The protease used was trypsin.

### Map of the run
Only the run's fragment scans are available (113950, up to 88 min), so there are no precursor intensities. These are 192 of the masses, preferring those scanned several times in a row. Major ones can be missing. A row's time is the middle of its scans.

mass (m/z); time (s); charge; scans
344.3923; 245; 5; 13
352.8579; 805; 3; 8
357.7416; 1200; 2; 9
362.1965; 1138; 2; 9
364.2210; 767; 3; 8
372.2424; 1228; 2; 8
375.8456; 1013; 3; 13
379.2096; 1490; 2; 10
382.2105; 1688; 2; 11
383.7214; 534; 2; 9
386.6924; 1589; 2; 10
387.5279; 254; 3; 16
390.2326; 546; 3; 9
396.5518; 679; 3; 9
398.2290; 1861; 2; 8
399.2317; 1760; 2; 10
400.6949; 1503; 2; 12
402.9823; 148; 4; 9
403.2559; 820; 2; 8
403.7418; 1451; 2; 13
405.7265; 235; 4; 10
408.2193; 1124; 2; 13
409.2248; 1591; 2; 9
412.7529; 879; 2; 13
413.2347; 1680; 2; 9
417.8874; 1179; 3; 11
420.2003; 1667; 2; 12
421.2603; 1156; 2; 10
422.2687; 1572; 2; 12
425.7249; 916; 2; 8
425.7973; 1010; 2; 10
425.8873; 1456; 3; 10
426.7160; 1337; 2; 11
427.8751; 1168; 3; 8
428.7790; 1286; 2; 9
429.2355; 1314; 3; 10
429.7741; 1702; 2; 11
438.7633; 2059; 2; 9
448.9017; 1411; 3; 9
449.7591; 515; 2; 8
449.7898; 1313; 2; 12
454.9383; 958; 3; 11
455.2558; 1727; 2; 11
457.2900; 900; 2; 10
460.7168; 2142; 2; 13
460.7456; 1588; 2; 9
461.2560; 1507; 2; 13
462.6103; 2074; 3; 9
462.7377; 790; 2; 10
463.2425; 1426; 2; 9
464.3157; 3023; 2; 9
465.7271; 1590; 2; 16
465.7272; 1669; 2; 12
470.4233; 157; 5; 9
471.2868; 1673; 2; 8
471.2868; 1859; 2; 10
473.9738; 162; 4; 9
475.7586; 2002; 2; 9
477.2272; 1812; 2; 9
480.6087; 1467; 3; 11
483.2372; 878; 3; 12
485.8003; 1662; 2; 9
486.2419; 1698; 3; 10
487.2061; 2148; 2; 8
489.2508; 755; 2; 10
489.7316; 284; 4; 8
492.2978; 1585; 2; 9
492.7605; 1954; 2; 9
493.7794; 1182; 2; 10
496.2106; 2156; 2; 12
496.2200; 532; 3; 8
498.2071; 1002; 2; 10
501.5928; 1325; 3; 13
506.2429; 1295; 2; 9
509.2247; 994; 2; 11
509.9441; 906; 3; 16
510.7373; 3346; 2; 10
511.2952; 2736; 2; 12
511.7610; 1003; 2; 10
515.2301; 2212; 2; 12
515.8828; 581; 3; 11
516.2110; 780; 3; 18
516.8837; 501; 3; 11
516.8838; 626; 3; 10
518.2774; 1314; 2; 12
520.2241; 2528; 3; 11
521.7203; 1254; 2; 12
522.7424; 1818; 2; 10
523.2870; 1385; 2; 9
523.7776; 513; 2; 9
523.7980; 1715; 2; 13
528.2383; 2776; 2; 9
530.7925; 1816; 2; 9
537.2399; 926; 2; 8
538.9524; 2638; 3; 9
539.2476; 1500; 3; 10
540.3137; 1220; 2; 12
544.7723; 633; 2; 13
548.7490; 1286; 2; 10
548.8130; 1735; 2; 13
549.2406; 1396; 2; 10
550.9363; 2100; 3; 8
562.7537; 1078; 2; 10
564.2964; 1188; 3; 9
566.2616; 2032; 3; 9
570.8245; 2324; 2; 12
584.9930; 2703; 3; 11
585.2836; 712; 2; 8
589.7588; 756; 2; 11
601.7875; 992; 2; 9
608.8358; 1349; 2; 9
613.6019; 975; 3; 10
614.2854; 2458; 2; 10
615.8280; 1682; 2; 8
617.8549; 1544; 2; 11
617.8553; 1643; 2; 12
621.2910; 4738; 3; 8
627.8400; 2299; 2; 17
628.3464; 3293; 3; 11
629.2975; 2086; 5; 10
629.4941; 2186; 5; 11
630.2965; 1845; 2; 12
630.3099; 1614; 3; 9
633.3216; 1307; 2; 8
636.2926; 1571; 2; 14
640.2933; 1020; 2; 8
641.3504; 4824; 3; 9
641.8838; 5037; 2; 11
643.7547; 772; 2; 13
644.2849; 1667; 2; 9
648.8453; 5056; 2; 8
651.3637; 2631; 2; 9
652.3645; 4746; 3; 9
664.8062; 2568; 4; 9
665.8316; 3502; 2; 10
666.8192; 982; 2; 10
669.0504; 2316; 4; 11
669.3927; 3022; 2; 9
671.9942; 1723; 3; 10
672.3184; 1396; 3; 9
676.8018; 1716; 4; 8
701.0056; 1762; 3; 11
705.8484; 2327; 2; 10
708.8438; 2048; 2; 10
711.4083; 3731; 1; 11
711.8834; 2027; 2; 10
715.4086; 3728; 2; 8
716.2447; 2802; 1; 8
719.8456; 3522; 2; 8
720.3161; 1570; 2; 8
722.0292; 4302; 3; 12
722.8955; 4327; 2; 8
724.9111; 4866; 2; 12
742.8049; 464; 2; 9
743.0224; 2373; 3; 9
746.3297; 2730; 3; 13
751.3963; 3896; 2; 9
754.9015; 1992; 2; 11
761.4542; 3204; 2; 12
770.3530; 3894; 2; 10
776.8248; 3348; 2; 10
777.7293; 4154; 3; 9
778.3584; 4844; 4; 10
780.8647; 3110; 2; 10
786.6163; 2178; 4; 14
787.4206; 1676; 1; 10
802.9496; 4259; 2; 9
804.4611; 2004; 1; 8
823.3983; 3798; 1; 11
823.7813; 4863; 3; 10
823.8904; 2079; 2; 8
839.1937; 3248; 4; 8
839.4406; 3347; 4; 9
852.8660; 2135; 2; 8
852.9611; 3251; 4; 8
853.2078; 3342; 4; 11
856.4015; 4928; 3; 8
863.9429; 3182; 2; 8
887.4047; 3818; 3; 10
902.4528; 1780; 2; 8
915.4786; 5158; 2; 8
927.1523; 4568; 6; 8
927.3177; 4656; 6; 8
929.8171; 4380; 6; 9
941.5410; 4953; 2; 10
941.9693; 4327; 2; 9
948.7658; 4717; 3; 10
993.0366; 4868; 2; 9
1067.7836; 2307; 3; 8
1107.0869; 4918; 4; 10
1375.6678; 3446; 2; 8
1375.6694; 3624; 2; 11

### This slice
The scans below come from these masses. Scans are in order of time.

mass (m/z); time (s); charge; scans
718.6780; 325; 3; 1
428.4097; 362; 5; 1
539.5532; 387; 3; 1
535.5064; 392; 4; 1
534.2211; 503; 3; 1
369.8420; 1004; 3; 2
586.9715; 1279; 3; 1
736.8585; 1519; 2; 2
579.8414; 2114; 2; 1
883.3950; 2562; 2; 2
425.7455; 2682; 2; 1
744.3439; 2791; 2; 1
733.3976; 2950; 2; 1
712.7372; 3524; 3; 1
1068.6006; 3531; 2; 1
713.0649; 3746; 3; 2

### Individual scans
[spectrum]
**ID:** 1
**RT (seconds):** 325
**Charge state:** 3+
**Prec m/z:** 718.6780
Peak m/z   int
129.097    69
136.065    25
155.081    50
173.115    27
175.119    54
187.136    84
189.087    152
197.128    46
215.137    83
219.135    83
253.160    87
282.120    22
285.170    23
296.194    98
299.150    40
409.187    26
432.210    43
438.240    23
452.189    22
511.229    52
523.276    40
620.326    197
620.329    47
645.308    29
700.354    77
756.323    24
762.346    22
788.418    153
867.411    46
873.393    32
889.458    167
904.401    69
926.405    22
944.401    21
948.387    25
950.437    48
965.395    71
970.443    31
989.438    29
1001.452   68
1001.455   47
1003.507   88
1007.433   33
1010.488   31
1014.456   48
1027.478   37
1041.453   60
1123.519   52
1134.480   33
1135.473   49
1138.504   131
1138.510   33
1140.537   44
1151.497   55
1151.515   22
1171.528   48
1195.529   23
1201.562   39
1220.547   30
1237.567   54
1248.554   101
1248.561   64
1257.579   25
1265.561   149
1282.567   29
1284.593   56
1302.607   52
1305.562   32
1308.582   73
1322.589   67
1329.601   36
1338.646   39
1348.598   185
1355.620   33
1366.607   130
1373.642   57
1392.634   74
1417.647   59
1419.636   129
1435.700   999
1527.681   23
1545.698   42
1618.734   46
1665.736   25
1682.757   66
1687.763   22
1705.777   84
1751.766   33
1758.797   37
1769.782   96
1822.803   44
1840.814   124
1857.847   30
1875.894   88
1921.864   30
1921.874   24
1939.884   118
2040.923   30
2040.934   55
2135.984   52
Peptide call: LTVASHEEM(ox)HNTAPPGPGHR 0.99
Interpreted peaks: 175.119 (y1), 197.128 (b2-H2O), 215.137 (b2), 296.194 (b3-H2O), 523.276 (y5), 620.326 (y6), 700.354 (y7-NH3), 788.418 (y8), 867.411 (b8), 889.458 (y9), 970.443 (y18^2), 1003.507 (y10), 1014.456 (b9), 1123.519 (a10), 1151.515 (b10), 1201.562 (b11-CH4SO), 1237.567 (a11), 1265.561 (b11), 1302.607 (b12-CH4SO), 1348.598 (b12-H2O), 1366.607 (b12), 1373.642 (b13-CH4SO), 1419.636 (b13-H2O), 1527.681 (y14-H2O), 1545.698 (y14), 1665.736 (y15-NH3), 1682.757 (y15), 1705.777 (y16-CH4SO), 1751.766 (y16-H2O), 1769.782 (y16), 1822.803 (y17-H2O), 1840.814 (y17), 1875.894 (y18-CH4SO), 1921.874 (y18-H2O), 1939.884 (y18), 2040.934 (y19)

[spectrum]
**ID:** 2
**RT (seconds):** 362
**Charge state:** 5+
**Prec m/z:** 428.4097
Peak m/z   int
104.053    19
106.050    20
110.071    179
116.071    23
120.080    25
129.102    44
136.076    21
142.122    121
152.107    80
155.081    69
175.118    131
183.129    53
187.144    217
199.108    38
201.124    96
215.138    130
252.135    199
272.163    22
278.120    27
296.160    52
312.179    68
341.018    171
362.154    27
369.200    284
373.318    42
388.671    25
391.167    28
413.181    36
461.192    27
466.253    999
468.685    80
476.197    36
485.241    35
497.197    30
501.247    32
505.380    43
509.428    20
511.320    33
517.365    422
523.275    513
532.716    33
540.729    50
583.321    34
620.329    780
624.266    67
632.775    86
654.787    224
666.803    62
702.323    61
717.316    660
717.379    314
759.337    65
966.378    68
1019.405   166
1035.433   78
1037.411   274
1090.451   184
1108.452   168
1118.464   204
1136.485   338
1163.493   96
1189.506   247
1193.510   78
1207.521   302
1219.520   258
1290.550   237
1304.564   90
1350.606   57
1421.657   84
Compared with scan 1, the neutral mass is about 16.00 Da lighter. Shared peaks include scan 1's b2, y1, y5 and y6. Shifted by that mass: that scan's b12 to 1350.606.
Peptide call: LTVASHEEMHNTAPPGPGHR 0.90
Interpreted peaks: 104.053 (Imm-M), 110.071 (Imm-H), 175.118 (y1), 187.144 (a2), 215.138 (b2), 252.135 (internal PPG), 272.163 (internal TVA), 312.179 (y2), 369.200 (y3), 466.253 (y4), 523.275 (y5), 620.329 (y6), 666.803 (b12-H2O^2), 702.323 (b13-H2O^2), 717.379 (y7), 1350.606 (b12), 1421.657 (b13)

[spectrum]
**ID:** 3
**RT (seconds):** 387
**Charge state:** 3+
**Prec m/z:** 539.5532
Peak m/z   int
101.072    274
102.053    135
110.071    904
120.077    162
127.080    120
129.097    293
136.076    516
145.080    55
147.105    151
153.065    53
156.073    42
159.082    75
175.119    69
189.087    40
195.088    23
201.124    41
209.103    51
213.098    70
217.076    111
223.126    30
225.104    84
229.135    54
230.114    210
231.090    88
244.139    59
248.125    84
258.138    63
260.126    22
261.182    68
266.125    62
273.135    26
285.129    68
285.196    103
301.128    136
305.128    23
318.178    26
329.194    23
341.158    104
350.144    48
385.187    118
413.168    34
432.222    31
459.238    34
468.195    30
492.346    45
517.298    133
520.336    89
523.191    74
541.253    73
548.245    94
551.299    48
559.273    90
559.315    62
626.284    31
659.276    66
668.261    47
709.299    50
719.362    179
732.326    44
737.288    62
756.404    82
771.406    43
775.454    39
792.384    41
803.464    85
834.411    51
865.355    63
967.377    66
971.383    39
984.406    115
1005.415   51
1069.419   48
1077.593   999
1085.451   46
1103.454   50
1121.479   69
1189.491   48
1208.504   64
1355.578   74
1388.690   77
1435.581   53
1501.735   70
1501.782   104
Peptide call: M(ox)NFSHGSYEYHQT 0.99
Interpreted peaks: 101.072 (Imm-Q), 102.053 (y1-H2O), 110.071 (Imm-H), 136.076 (Imm-Y), 230.114 (y2-H2O), 248.125 (y2), 385.187 (y3), 548.245 (y4), 659.276 (y5-H2O), 967.377 (y8-NH3), 984.406 (y8), 1005.415 (b9-CH4SO), 1069.419 (b9), 1103.454 (y9-H2O), 1121.479 (y9), 1208.504 (y10), 1355.578 (y11)

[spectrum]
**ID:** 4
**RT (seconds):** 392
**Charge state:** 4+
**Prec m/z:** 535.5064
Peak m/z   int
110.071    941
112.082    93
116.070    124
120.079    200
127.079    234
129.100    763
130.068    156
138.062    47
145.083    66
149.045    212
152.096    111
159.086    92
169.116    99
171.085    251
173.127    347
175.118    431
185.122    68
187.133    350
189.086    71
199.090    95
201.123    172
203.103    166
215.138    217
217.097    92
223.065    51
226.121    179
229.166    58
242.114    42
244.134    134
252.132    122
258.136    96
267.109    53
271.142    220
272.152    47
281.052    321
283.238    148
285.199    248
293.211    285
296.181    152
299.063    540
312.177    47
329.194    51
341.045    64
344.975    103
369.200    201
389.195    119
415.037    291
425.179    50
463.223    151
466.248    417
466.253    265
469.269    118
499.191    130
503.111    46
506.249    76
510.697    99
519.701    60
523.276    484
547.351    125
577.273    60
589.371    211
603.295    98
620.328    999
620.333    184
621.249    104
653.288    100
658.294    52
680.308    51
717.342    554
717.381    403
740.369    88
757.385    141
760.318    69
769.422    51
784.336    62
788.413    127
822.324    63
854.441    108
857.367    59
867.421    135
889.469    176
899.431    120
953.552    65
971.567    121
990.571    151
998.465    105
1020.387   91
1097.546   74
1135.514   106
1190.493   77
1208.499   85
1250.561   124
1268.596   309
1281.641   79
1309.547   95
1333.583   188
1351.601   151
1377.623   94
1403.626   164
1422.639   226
Against scan 2, the neutral mass is about 0.98 Da heavier. The peaks in common include scan 2's b2, y1, y2, y3, y4, y5, y6 and y7. Shifted by that mass: that scan's b12 to 1351.601, b13 to 1422.639.
Peptide call: LTVASHEEMHN(deam)TAPPGPGHR 0.95
Interpreted peaks: 110.071 (Imm-H), 175.118 (y1), 215.138 (b2), 252.132 (internal PPG), 312.177 (y2), 369.200 (y3), 425.179 (internal ASHE), 466.253 (y4), 506.249 (y5-NH3), 523.276 (y5), 603.295 (y6-NH3), 620.328 (y6), 717.381 (y7), 788.413 (y8), 867.421 (b8), 889.469 (y9), 998.465 (b9), 1135.514 (b10), 1250.561 (b11), 1333.583 (b12-H2O), 1351.601 (b12), 1422.639 (b13)

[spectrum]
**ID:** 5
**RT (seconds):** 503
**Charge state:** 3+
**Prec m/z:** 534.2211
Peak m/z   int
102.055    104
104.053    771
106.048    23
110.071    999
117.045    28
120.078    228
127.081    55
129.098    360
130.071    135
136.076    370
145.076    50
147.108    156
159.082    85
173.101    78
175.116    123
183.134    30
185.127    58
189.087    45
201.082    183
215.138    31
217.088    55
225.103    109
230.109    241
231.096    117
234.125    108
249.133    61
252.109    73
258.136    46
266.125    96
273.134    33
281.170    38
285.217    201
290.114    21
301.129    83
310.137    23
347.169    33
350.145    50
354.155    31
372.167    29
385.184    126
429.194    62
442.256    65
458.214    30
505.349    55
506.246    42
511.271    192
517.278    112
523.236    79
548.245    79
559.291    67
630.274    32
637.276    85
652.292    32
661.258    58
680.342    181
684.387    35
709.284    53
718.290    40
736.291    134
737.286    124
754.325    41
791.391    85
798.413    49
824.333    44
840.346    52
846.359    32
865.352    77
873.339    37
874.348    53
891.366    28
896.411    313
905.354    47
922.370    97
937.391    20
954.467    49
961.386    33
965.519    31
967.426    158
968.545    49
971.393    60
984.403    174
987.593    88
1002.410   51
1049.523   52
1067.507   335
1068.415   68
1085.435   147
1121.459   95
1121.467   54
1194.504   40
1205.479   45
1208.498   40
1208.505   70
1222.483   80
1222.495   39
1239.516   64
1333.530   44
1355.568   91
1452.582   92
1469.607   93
Against scan 3, this peptide measures about 16.00 Da lighter. The peaks in common include that scan's y3, y4, y8, y9, y10 and y11.
Peptide call: MNFSHGSYEYHQT 0.95
Interpreted peaks: 102.055 (y1-H2O), 104.053 (Imm-M), 110.071 (Imm-H), 136.076 (Imm-Y), 231.096 (y2-NH3), 354.155 (internal FSH-H2O), 372.167 (internal FSH), 385.184 (y3), 548.245 (y4), 840.346 (y6), 984.403 (y8), 1121.467 (y9), 1208.498 (y10), 1355.568 (y11), 1452.582 (y12-NH3), 1469.607 (y12)

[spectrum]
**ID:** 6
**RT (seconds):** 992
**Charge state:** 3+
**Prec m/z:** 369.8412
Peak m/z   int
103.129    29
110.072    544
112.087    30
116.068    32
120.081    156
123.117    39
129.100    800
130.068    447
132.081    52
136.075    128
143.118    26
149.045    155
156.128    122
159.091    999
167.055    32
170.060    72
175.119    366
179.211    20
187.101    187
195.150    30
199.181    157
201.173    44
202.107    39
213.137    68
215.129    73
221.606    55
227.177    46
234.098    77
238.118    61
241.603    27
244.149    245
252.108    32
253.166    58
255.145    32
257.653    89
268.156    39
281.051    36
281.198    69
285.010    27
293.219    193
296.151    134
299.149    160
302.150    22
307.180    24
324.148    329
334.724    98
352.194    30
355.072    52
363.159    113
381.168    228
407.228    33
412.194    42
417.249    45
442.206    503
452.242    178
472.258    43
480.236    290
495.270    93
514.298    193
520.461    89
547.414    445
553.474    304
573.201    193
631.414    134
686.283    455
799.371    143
Peptide call: unidentified

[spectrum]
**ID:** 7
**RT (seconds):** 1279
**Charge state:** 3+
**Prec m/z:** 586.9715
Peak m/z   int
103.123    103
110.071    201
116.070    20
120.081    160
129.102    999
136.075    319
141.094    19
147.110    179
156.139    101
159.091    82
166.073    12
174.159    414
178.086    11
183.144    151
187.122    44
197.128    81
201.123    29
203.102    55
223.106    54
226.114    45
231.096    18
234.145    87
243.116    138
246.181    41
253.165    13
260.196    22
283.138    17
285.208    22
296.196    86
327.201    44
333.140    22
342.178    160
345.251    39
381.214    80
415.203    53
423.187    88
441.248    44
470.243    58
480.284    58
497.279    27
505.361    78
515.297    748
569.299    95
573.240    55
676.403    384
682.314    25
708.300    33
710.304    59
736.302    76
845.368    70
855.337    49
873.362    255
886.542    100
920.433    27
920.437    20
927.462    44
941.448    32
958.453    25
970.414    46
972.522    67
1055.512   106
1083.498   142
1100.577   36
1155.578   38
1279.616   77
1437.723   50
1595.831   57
Peptide call: YSAHNYHPLPVVFSK 0.99
Interpreted peaks: 110.071 (Imm-H), 120.081 (Imm-F), 129.102 (y1-H2O), 136.075 (Imm-Y), 223.106 (a2), 234.145 (y2), 296.196 (internal PVV), 381.214 (y3), 480.284 (y4), 573.240 (b5), 676.403 (y6), 736.302 (b6), 845.368 (a7), 873.362 (b7), 886.542 (y8), 970.414 (b8), 1083.498 (b9), 1279.616 (b11), 1595.831 (y14)

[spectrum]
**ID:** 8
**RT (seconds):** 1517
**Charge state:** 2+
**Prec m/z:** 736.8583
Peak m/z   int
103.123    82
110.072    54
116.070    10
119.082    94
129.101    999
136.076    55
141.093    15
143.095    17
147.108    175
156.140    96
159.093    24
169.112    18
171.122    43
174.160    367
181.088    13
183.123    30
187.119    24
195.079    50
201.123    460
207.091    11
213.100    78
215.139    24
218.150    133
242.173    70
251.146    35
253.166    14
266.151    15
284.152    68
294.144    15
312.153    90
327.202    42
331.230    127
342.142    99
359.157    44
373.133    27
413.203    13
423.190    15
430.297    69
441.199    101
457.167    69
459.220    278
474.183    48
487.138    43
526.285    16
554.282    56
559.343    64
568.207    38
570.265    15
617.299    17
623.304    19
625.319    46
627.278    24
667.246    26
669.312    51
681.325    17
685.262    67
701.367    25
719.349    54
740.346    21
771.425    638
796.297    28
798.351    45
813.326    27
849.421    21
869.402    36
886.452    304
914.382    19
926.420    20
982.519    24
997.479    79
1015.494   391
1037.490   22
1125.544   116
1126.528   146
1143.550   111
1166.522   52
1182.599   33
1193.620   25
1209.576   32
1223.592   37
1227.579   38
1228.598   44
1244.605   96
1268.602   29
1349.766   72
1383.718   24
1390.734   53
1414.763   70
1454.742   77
Peptide call: DLTQEDPDEVIAK 0.99
Interpreted peaks: 129.101 (y1-H2O), 201.123 (a2), 215.139 (internal LT), 218.150 (y2), 312.153 (b3-H2O), 331.230 (y3), 359.157 (internal TQE), 373.133 (internal QED), 430.297 (y4), 441.199 (b4-NH3), 474.183 (internal TQED), 554.282 (internal PDEVI), 559.343 (y5), 625.319 (internal PDEVIA), 685.262 (b6-NH3), 771.425 (y7), 886.452 (y8), 914.382 (b8), 997.479 (y9-H2O), 1015.494 (y9), 1125.544 (y10-H2O), 1126.528 (y10-NH3), 1143.550 (y10), 1227.579 (y11-NH3), 1244.605 (y11)

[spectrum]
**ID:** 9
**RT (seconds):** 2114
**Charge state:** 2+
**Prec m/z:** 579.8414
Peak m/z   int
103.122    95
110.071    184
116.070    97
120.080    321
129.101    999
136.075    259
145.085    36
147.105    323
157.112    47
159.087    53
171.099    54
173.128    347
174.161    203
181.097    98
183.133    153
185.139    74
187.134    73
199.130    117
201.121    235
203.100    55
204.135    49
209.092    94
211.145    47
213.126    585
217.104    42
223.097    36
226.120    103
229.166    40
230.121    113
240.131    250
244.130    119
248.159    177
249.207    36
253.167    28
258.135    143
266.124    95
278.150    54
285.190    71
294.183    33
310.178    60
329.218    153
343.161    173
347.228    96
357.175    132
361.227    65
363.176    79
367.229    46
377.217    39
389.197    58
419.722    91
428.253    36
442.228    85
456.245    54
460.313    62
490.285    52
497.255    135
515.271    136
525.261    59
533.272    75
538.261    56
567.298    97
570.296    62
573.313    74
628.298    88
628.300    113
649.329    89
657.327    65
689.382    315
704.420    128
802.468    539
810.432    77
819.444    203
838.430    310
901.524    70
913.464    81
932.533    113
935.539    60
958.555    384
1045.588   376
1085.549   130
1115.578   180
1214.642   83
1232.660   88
Peptide call: LSGVINDIVTK 0.99
Interpreted peaks: 129.101 (y1-H2O), 173.128 (a2), 201.121 (b2), 226.120 (internal SGV-H2O), 240.131 (b3-H2O), 244.130 (internal SGV), 248.159 (y2), 329.218 (y3-H2O), 343.161 (internal IND), 347.228 (y3), 442.228 (internal VIND), 456.245 (internal INDI), 460.313 (y4), 689.382 (y6), 802.468 (y7), 901.524 (y8), 958.555 (y9), 1045.588 (y10)

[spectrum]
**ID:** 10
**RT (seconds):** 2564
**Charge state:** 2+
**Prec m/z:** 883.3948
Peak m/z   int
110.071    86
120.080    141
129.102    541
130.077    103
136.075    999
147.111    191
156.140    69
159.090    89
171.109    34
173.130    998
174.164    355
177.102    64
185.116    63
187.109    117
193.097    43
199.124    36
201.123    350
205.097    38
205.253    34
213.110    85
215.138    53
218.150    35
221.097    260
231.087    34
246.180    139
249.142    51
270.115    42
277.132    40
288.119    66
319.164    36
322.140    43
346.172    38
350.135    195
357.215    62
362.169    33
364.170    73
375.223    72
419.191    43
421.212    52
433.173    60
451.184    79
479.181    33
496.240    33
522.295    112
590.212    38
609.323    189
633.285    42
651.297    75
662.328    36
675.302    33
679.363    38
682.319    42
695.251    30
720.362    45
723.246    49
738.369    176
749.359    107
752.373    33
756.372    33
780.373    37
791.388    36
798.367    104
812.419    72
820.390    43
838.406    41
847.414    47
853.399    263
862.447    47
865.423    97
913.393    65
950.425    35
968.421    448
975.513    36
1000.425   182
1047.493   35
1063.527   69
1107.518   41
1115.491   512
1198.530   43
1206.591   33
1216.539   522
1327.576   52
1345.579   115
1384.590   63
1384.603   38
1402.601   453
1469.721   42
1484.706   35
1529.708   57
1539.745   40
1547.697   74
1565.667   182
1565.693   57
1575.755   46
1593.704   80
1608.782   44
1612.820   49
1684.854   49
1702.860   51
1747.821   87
Peptide call: SIYGETFDDESFEVK 0.99
Interpreted peaks: 120.080 (Imm-F), 129.102 (y1-H2O), 136.075 (Imm-Y), 147.111 (y1), 173.130 (a2), 201.123 (b2), 246.180 (y2), 288.119 (internal GET), 346.172 (b3-H2O), 350.135 (internal YGE), 357.215 (y3-H2O), 375.223 (y3), 421.212 (b4), 451.184 (internal YGET), 522.295 (y4), 609.323 (y5), 633.285 (b6-H2O), 651.297 (b6), 720.362 (y6-H2O), 738.369 (y6), 798.367 (b7), 853.399 (y7), 913.393 (b8), 968.421 (y8), 1115.491 (y9), 1198.530 (y10-H2O), 1216.539 (y10), 1327.576 (y11-H2O), 1345.579 (y11), 1384.590 (y12-H2O), 1402.601 (y12), 1565.667 (y13)

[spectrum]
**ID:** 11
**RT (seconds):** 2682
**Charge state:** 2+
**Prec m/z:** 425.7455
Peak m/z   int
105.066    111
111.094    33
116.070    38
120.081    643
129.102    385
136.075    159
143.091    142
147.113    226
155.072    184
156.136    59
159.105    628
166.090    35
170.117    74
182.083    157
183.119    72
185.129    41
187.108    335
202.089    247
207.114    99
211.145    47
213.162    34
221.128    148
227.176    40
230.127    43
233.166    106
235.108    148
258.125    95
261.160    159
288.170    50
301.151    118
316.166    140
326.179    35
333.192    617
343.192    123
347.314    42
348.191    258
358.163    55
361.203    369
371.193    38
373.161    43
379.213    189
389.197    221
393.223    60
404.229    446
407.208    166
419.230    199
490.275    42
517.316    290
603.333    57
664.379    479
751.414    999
Peptide call: VSFLAWK 0.99
Interpreted peaks: 120.081 (Imm-F), 129.102 (y1-H2O), 147.113 (y1), 185.129 (internal LA), 187.108 (b2), 207.114 (internal SF-CO), 230.127 (internal AW-CO), 233.166 (internal FL-CO), 235.108 (internal SF), 258.125 (internal AW), 261.160 (internal FL), 316.166 (b3-H2O), 333.192 (y2), 348.191 (internal SFL), 404.229 (y3), 419.230 (internal SFLA), 517.316 (y4), 664.379 (y5), 751.414 (y6)

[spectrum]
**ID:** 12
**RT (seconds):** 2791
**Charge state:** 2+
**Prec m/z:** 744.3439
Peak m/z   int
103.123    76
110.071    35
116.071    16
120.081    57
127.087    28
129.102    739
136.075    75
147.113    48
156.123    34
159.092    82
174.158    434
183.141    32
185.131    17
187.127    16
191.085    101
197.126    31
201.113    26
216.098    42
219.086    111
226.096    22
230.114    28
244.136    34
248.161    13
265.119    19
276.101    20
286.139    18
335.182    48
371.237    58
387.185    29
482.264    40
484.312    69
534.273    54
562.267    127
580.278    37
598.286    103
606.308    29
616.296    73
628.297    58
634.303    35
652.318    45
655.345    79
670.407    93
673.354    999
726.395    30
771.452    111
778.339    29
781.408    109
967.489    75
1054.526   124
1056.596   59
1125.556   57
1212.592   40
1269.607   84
Peptide call: M(ox)AGSASWGELFSTK 0.99
Interpreted peaks: 120.081 (Imm-F), 129.102 (y1-H2O), 147.113 (y1), 159.092 (Imm-W), 191.085 (a2), 248.161 (y2), 276.101 (b3), 482.264 (y4), 598.286 (y11-NH3^2), 781.408 (y7), 967.489 (y8), 1054.526 (y9), 1125.556 (y10), 1212.592 (y11), 1269.607 (y12)

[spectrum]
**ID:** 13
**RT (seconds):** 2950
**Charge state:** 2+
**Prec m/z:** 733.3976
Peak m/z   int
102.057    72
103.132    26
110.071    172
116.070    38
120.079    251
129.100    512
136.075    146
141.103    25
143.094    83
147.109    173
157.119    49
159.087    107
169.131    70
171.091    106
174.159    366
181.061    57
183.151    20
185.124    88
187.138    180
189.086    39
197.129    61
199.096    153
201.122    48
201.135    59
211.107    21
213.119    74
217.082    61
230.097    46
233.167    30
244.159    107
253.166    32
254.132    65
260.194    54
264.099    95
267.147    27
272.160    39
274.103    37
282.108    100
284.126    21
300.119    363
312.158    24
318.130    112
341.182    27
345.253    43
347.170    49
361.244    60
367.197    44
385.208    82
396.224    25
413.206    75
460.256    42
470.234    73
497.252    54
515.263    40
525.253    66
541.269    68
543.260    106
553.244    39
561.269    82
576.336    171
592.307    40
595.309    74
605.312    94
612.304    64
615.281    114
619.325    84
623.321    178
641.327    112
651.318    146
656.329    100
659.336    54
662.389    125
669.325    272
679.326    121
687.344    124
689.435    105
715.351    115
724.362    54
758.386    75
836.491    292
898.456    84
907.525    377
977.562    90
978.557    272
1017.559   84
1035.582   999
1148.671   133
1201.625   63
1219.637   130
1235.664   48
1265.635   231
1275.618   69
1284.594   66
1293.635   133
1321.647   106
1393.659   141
Peptide call: ESTIGAAFLSQTIK 0.99
Interpreted peaks: 102.057 (a1), 120.079 (Imm-F), 189.086 (a2), 217.082 (b2), 260.194 (y2), 272.160 (internal TIG), 300.119 (b3-H2O), 318.130 (b3), 347.170 (internal GAAF), 361.244 (y3), 413.206 (b4-H2O), 541.269 (b6-H2O), 576.336 (y5), 612.304 (b7-H2O), 836.491 (y7), 907.525 (y8), 978.557 (y9), 1035.582 (y10), 1148.671 (y11)

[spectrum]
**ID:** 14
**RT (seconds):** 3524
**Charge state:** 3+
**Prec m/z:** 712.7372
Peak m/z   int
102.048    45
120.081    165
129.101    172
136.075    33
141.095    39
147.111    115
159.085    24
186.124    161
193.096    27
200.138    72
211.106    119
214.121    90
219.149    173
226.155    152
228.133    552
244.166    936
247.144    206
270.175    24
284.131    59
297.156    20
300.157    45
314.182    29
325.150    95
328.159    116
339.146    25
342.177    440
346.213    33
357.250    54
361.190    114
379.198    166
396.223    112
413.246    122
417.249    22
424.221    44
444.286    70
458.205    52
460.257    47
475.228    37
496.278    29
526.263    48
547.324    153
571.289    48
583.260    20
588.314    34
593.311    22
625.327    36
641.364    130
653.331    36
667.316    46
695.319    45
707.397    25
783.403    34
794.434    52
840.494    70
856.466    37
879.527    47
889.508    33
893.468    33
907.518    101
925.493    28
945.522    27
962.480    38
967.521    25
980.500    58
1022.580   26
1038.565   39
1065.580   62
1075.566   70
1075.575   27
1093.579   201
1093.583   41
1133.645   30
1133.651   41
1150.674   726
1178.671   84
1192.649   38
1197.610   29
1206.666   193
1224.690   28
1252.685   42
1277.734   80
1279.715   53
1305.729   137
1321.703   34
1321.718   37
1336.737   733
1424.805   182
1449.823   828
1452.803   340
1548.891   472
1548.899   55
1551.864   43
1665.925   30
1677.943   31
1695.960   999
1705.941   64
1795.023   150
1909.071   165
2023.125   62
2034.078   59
Peptide call: LNNVFVIGEPGRPWISLPK 0.99
Interpreted peaks: 120.081 (Imm-F), 129.101 (y1-H2O), 147.111 (y1), 200.138 (a2), 211.106 (b2-NH3), 219.149 (internal VF-CO), 226.155 (y2-H2O), 228.133 (b2), 244.166 (y2), 247.144 (internal VF), 300.157 (internal IGE), 314.182 (a3), 325.150 (b3-NH3), 328.159 (internal NNV), 342.177 (b3), 346.213 (internal VFV), 357.250 (y3), 361.190 (internal NVF), 417.249 (internal FVIG), 424.221 (b4-NH3), 444.286 (y4), 460.257 (internal NVFV), 475.228 (internal NNVF), 571.289 (b5-NH3), 588.314 (b5), 707.397 (internal PGRPWI), 840.494 (y7), 889.508 (y16-NH3^2), 1065.580 (b10-H2O), 1133.645 (y10-NH3), 1150.674 (y10), 1279.715 (y11), 1336.737 (y12), 1449.823 (y13), 1548.891 (y14), 1677.943 (y15-H2O), 1695.960 (y15), 1795.023 (y16), 1909.071 (y17), 2023.125 (y18)

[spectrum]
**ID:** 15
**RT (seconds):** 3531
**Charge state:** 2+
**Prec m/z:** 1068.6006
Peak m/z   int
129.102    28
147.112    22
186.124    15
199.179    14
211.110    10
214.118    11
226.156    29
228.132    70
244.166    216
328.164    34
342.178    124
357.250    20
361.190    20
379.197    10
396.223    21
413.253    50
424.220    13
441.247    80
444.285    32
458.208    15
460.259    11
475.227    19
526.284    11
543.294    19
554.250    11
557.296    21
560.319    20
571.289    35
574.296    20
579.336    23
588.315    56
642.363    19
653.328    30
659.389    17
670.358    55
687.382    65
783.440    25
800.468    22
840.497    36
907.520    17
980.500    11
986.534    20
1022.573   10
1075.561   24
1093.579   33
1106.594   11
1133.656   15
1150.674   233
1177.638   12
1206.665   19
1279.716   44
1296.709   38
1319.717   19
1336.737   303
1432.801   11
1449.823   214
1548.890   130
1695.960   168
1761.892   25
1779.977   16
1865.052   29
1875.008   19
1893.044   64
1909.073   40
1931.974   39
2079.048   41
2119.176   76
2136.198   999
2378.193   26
Same neutral mass as scan 14, in a different charge state and at about the same time. Shared peaks include that scan's y7, y10, y11, y12, y13, y14, y15 and y17.
Peptide call: LNNVFVIGEPGRPWISLPK 0.99
Interpreted peaks: 129.102 (y1-H2O), 147.112 (y1), 186.124 (internal NV-CO), 211.110 (b2-NH3), 214.118 (internal NV), 226.156 (y2-H2O), 228.132 (b2), 244.166 (y2), 328.164 (internal NNV), 342.178 (b3), 357.250 (y3), 361.190 (internal NVF), 413.253 (a4), 424.220 (b4-NH3), 441.247 (b4), 444.285 (y4), 460.259 (internal NVFV), 475.227 (internal NNVF), 560.319 (a5), 571.289 (b5-NH3), 588.315 (b5), 659.389 (a6), 670.358 (b6-NH3), 687.382 (b6), 783.440 (b7-NH3), 800.468 (b7), 840.497 (y7), 986.534 (b9), 1133.656 (y10-NH3), 1150.674 (y10), 1279.716 (y11), 1296.709 (b12), 1319.717 (y12-NH3), 1336.737 (y12), 1432.801 (y13-NH3), 1449.823 (y13), 1548.890 (y14), 1695.960 (y15), 1865.052 (a17), 1893.044 (b17), 1909.073 (y17), 2136.198 (p)

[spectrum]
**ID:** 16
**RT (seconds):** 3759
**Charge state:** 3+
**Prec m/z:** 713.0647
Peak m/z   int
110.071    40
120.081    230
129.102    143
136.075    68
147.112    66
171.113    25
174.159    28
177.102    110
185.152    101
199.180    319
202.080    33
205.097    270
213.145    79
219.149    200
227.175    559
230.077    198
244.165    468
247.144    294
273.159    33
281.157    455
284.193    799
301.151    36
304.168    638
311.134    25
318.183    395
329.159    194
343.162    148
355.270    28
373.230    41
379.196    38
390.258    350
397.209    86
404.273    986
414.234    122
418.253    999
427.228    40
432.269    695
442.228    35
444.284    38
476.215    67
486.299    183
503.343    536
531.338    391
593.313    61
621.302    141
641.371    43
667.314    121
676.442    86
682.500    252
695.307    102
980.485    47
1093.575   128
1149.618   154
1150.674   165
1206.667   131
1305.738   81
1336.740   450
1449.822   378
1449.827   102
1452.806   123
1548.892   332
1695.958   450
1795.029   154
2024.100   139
Relative to scan 14, the neutral mass is about 0.98 Da heavier. Recurring here: that scan's y2, y4, y10, y12, y13, y14, y15 and y16. Moved by the same mass: scan 14's b3 to 343.162, y18 to 2024.100.
Peptide call: LN(deam)NVFVIGEPGRPWISLPK 0.80 or LNN(deam)VFVIGEPGRPWISLPK 0.15
The site of the modification is ambiguous.
Interpreted peaks (first sequence): 120.081 (Imm-F), 129.102 (y1-H2O), 147.112 (y1), 244.165 (y2), 343.162 (b3), 397.209 (internal IGEP), 414.234 (a4), 442.228 (b4), 444.284 (y4), 476.215 (internal N(deam)NVF), 1150.674 (y10), 1336.740 (y12), 1449.822 (y13), 1548.892 (y14), 1695.958 (y15), 1795.029 (y16), 2024.100 (y18)

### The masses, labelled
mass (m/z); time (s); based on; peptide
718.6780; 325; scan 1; LTVASHEEM(ox)HNTAPPGPGHR
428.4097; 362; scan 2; LTVASHEEMHNTAPPGPGHR
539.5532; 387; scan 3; M(ox)NFSHGSYEYHQT
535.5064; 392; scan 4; LTVASHEEMHN(deam)TAPPGPGHR
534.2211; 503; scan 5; MNFSHGSYEYHQT
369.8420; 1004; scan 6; unassigned
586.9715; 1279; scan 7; YSAHNYHPLPVVFSK
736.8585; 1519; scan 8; DLTQEDPDEVIAK
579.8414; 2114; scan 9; LSGVINDIVTK
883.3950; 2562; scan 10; SIYGETFDDESFEVK
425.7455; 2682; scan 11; VSFLAWK
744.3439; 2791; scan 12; M(ox)AGSASWGELFSTK
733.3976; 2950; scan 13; ESTIGAAFLSQTIK
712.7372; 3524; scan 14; LNNVFVIGEPGRPWISLPK
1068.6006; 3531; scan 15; LNNVFVIGEPGRPWISLPK
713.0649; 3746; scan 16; LN(deam)NVFVIGEPGRPWISLPK (site uncertain)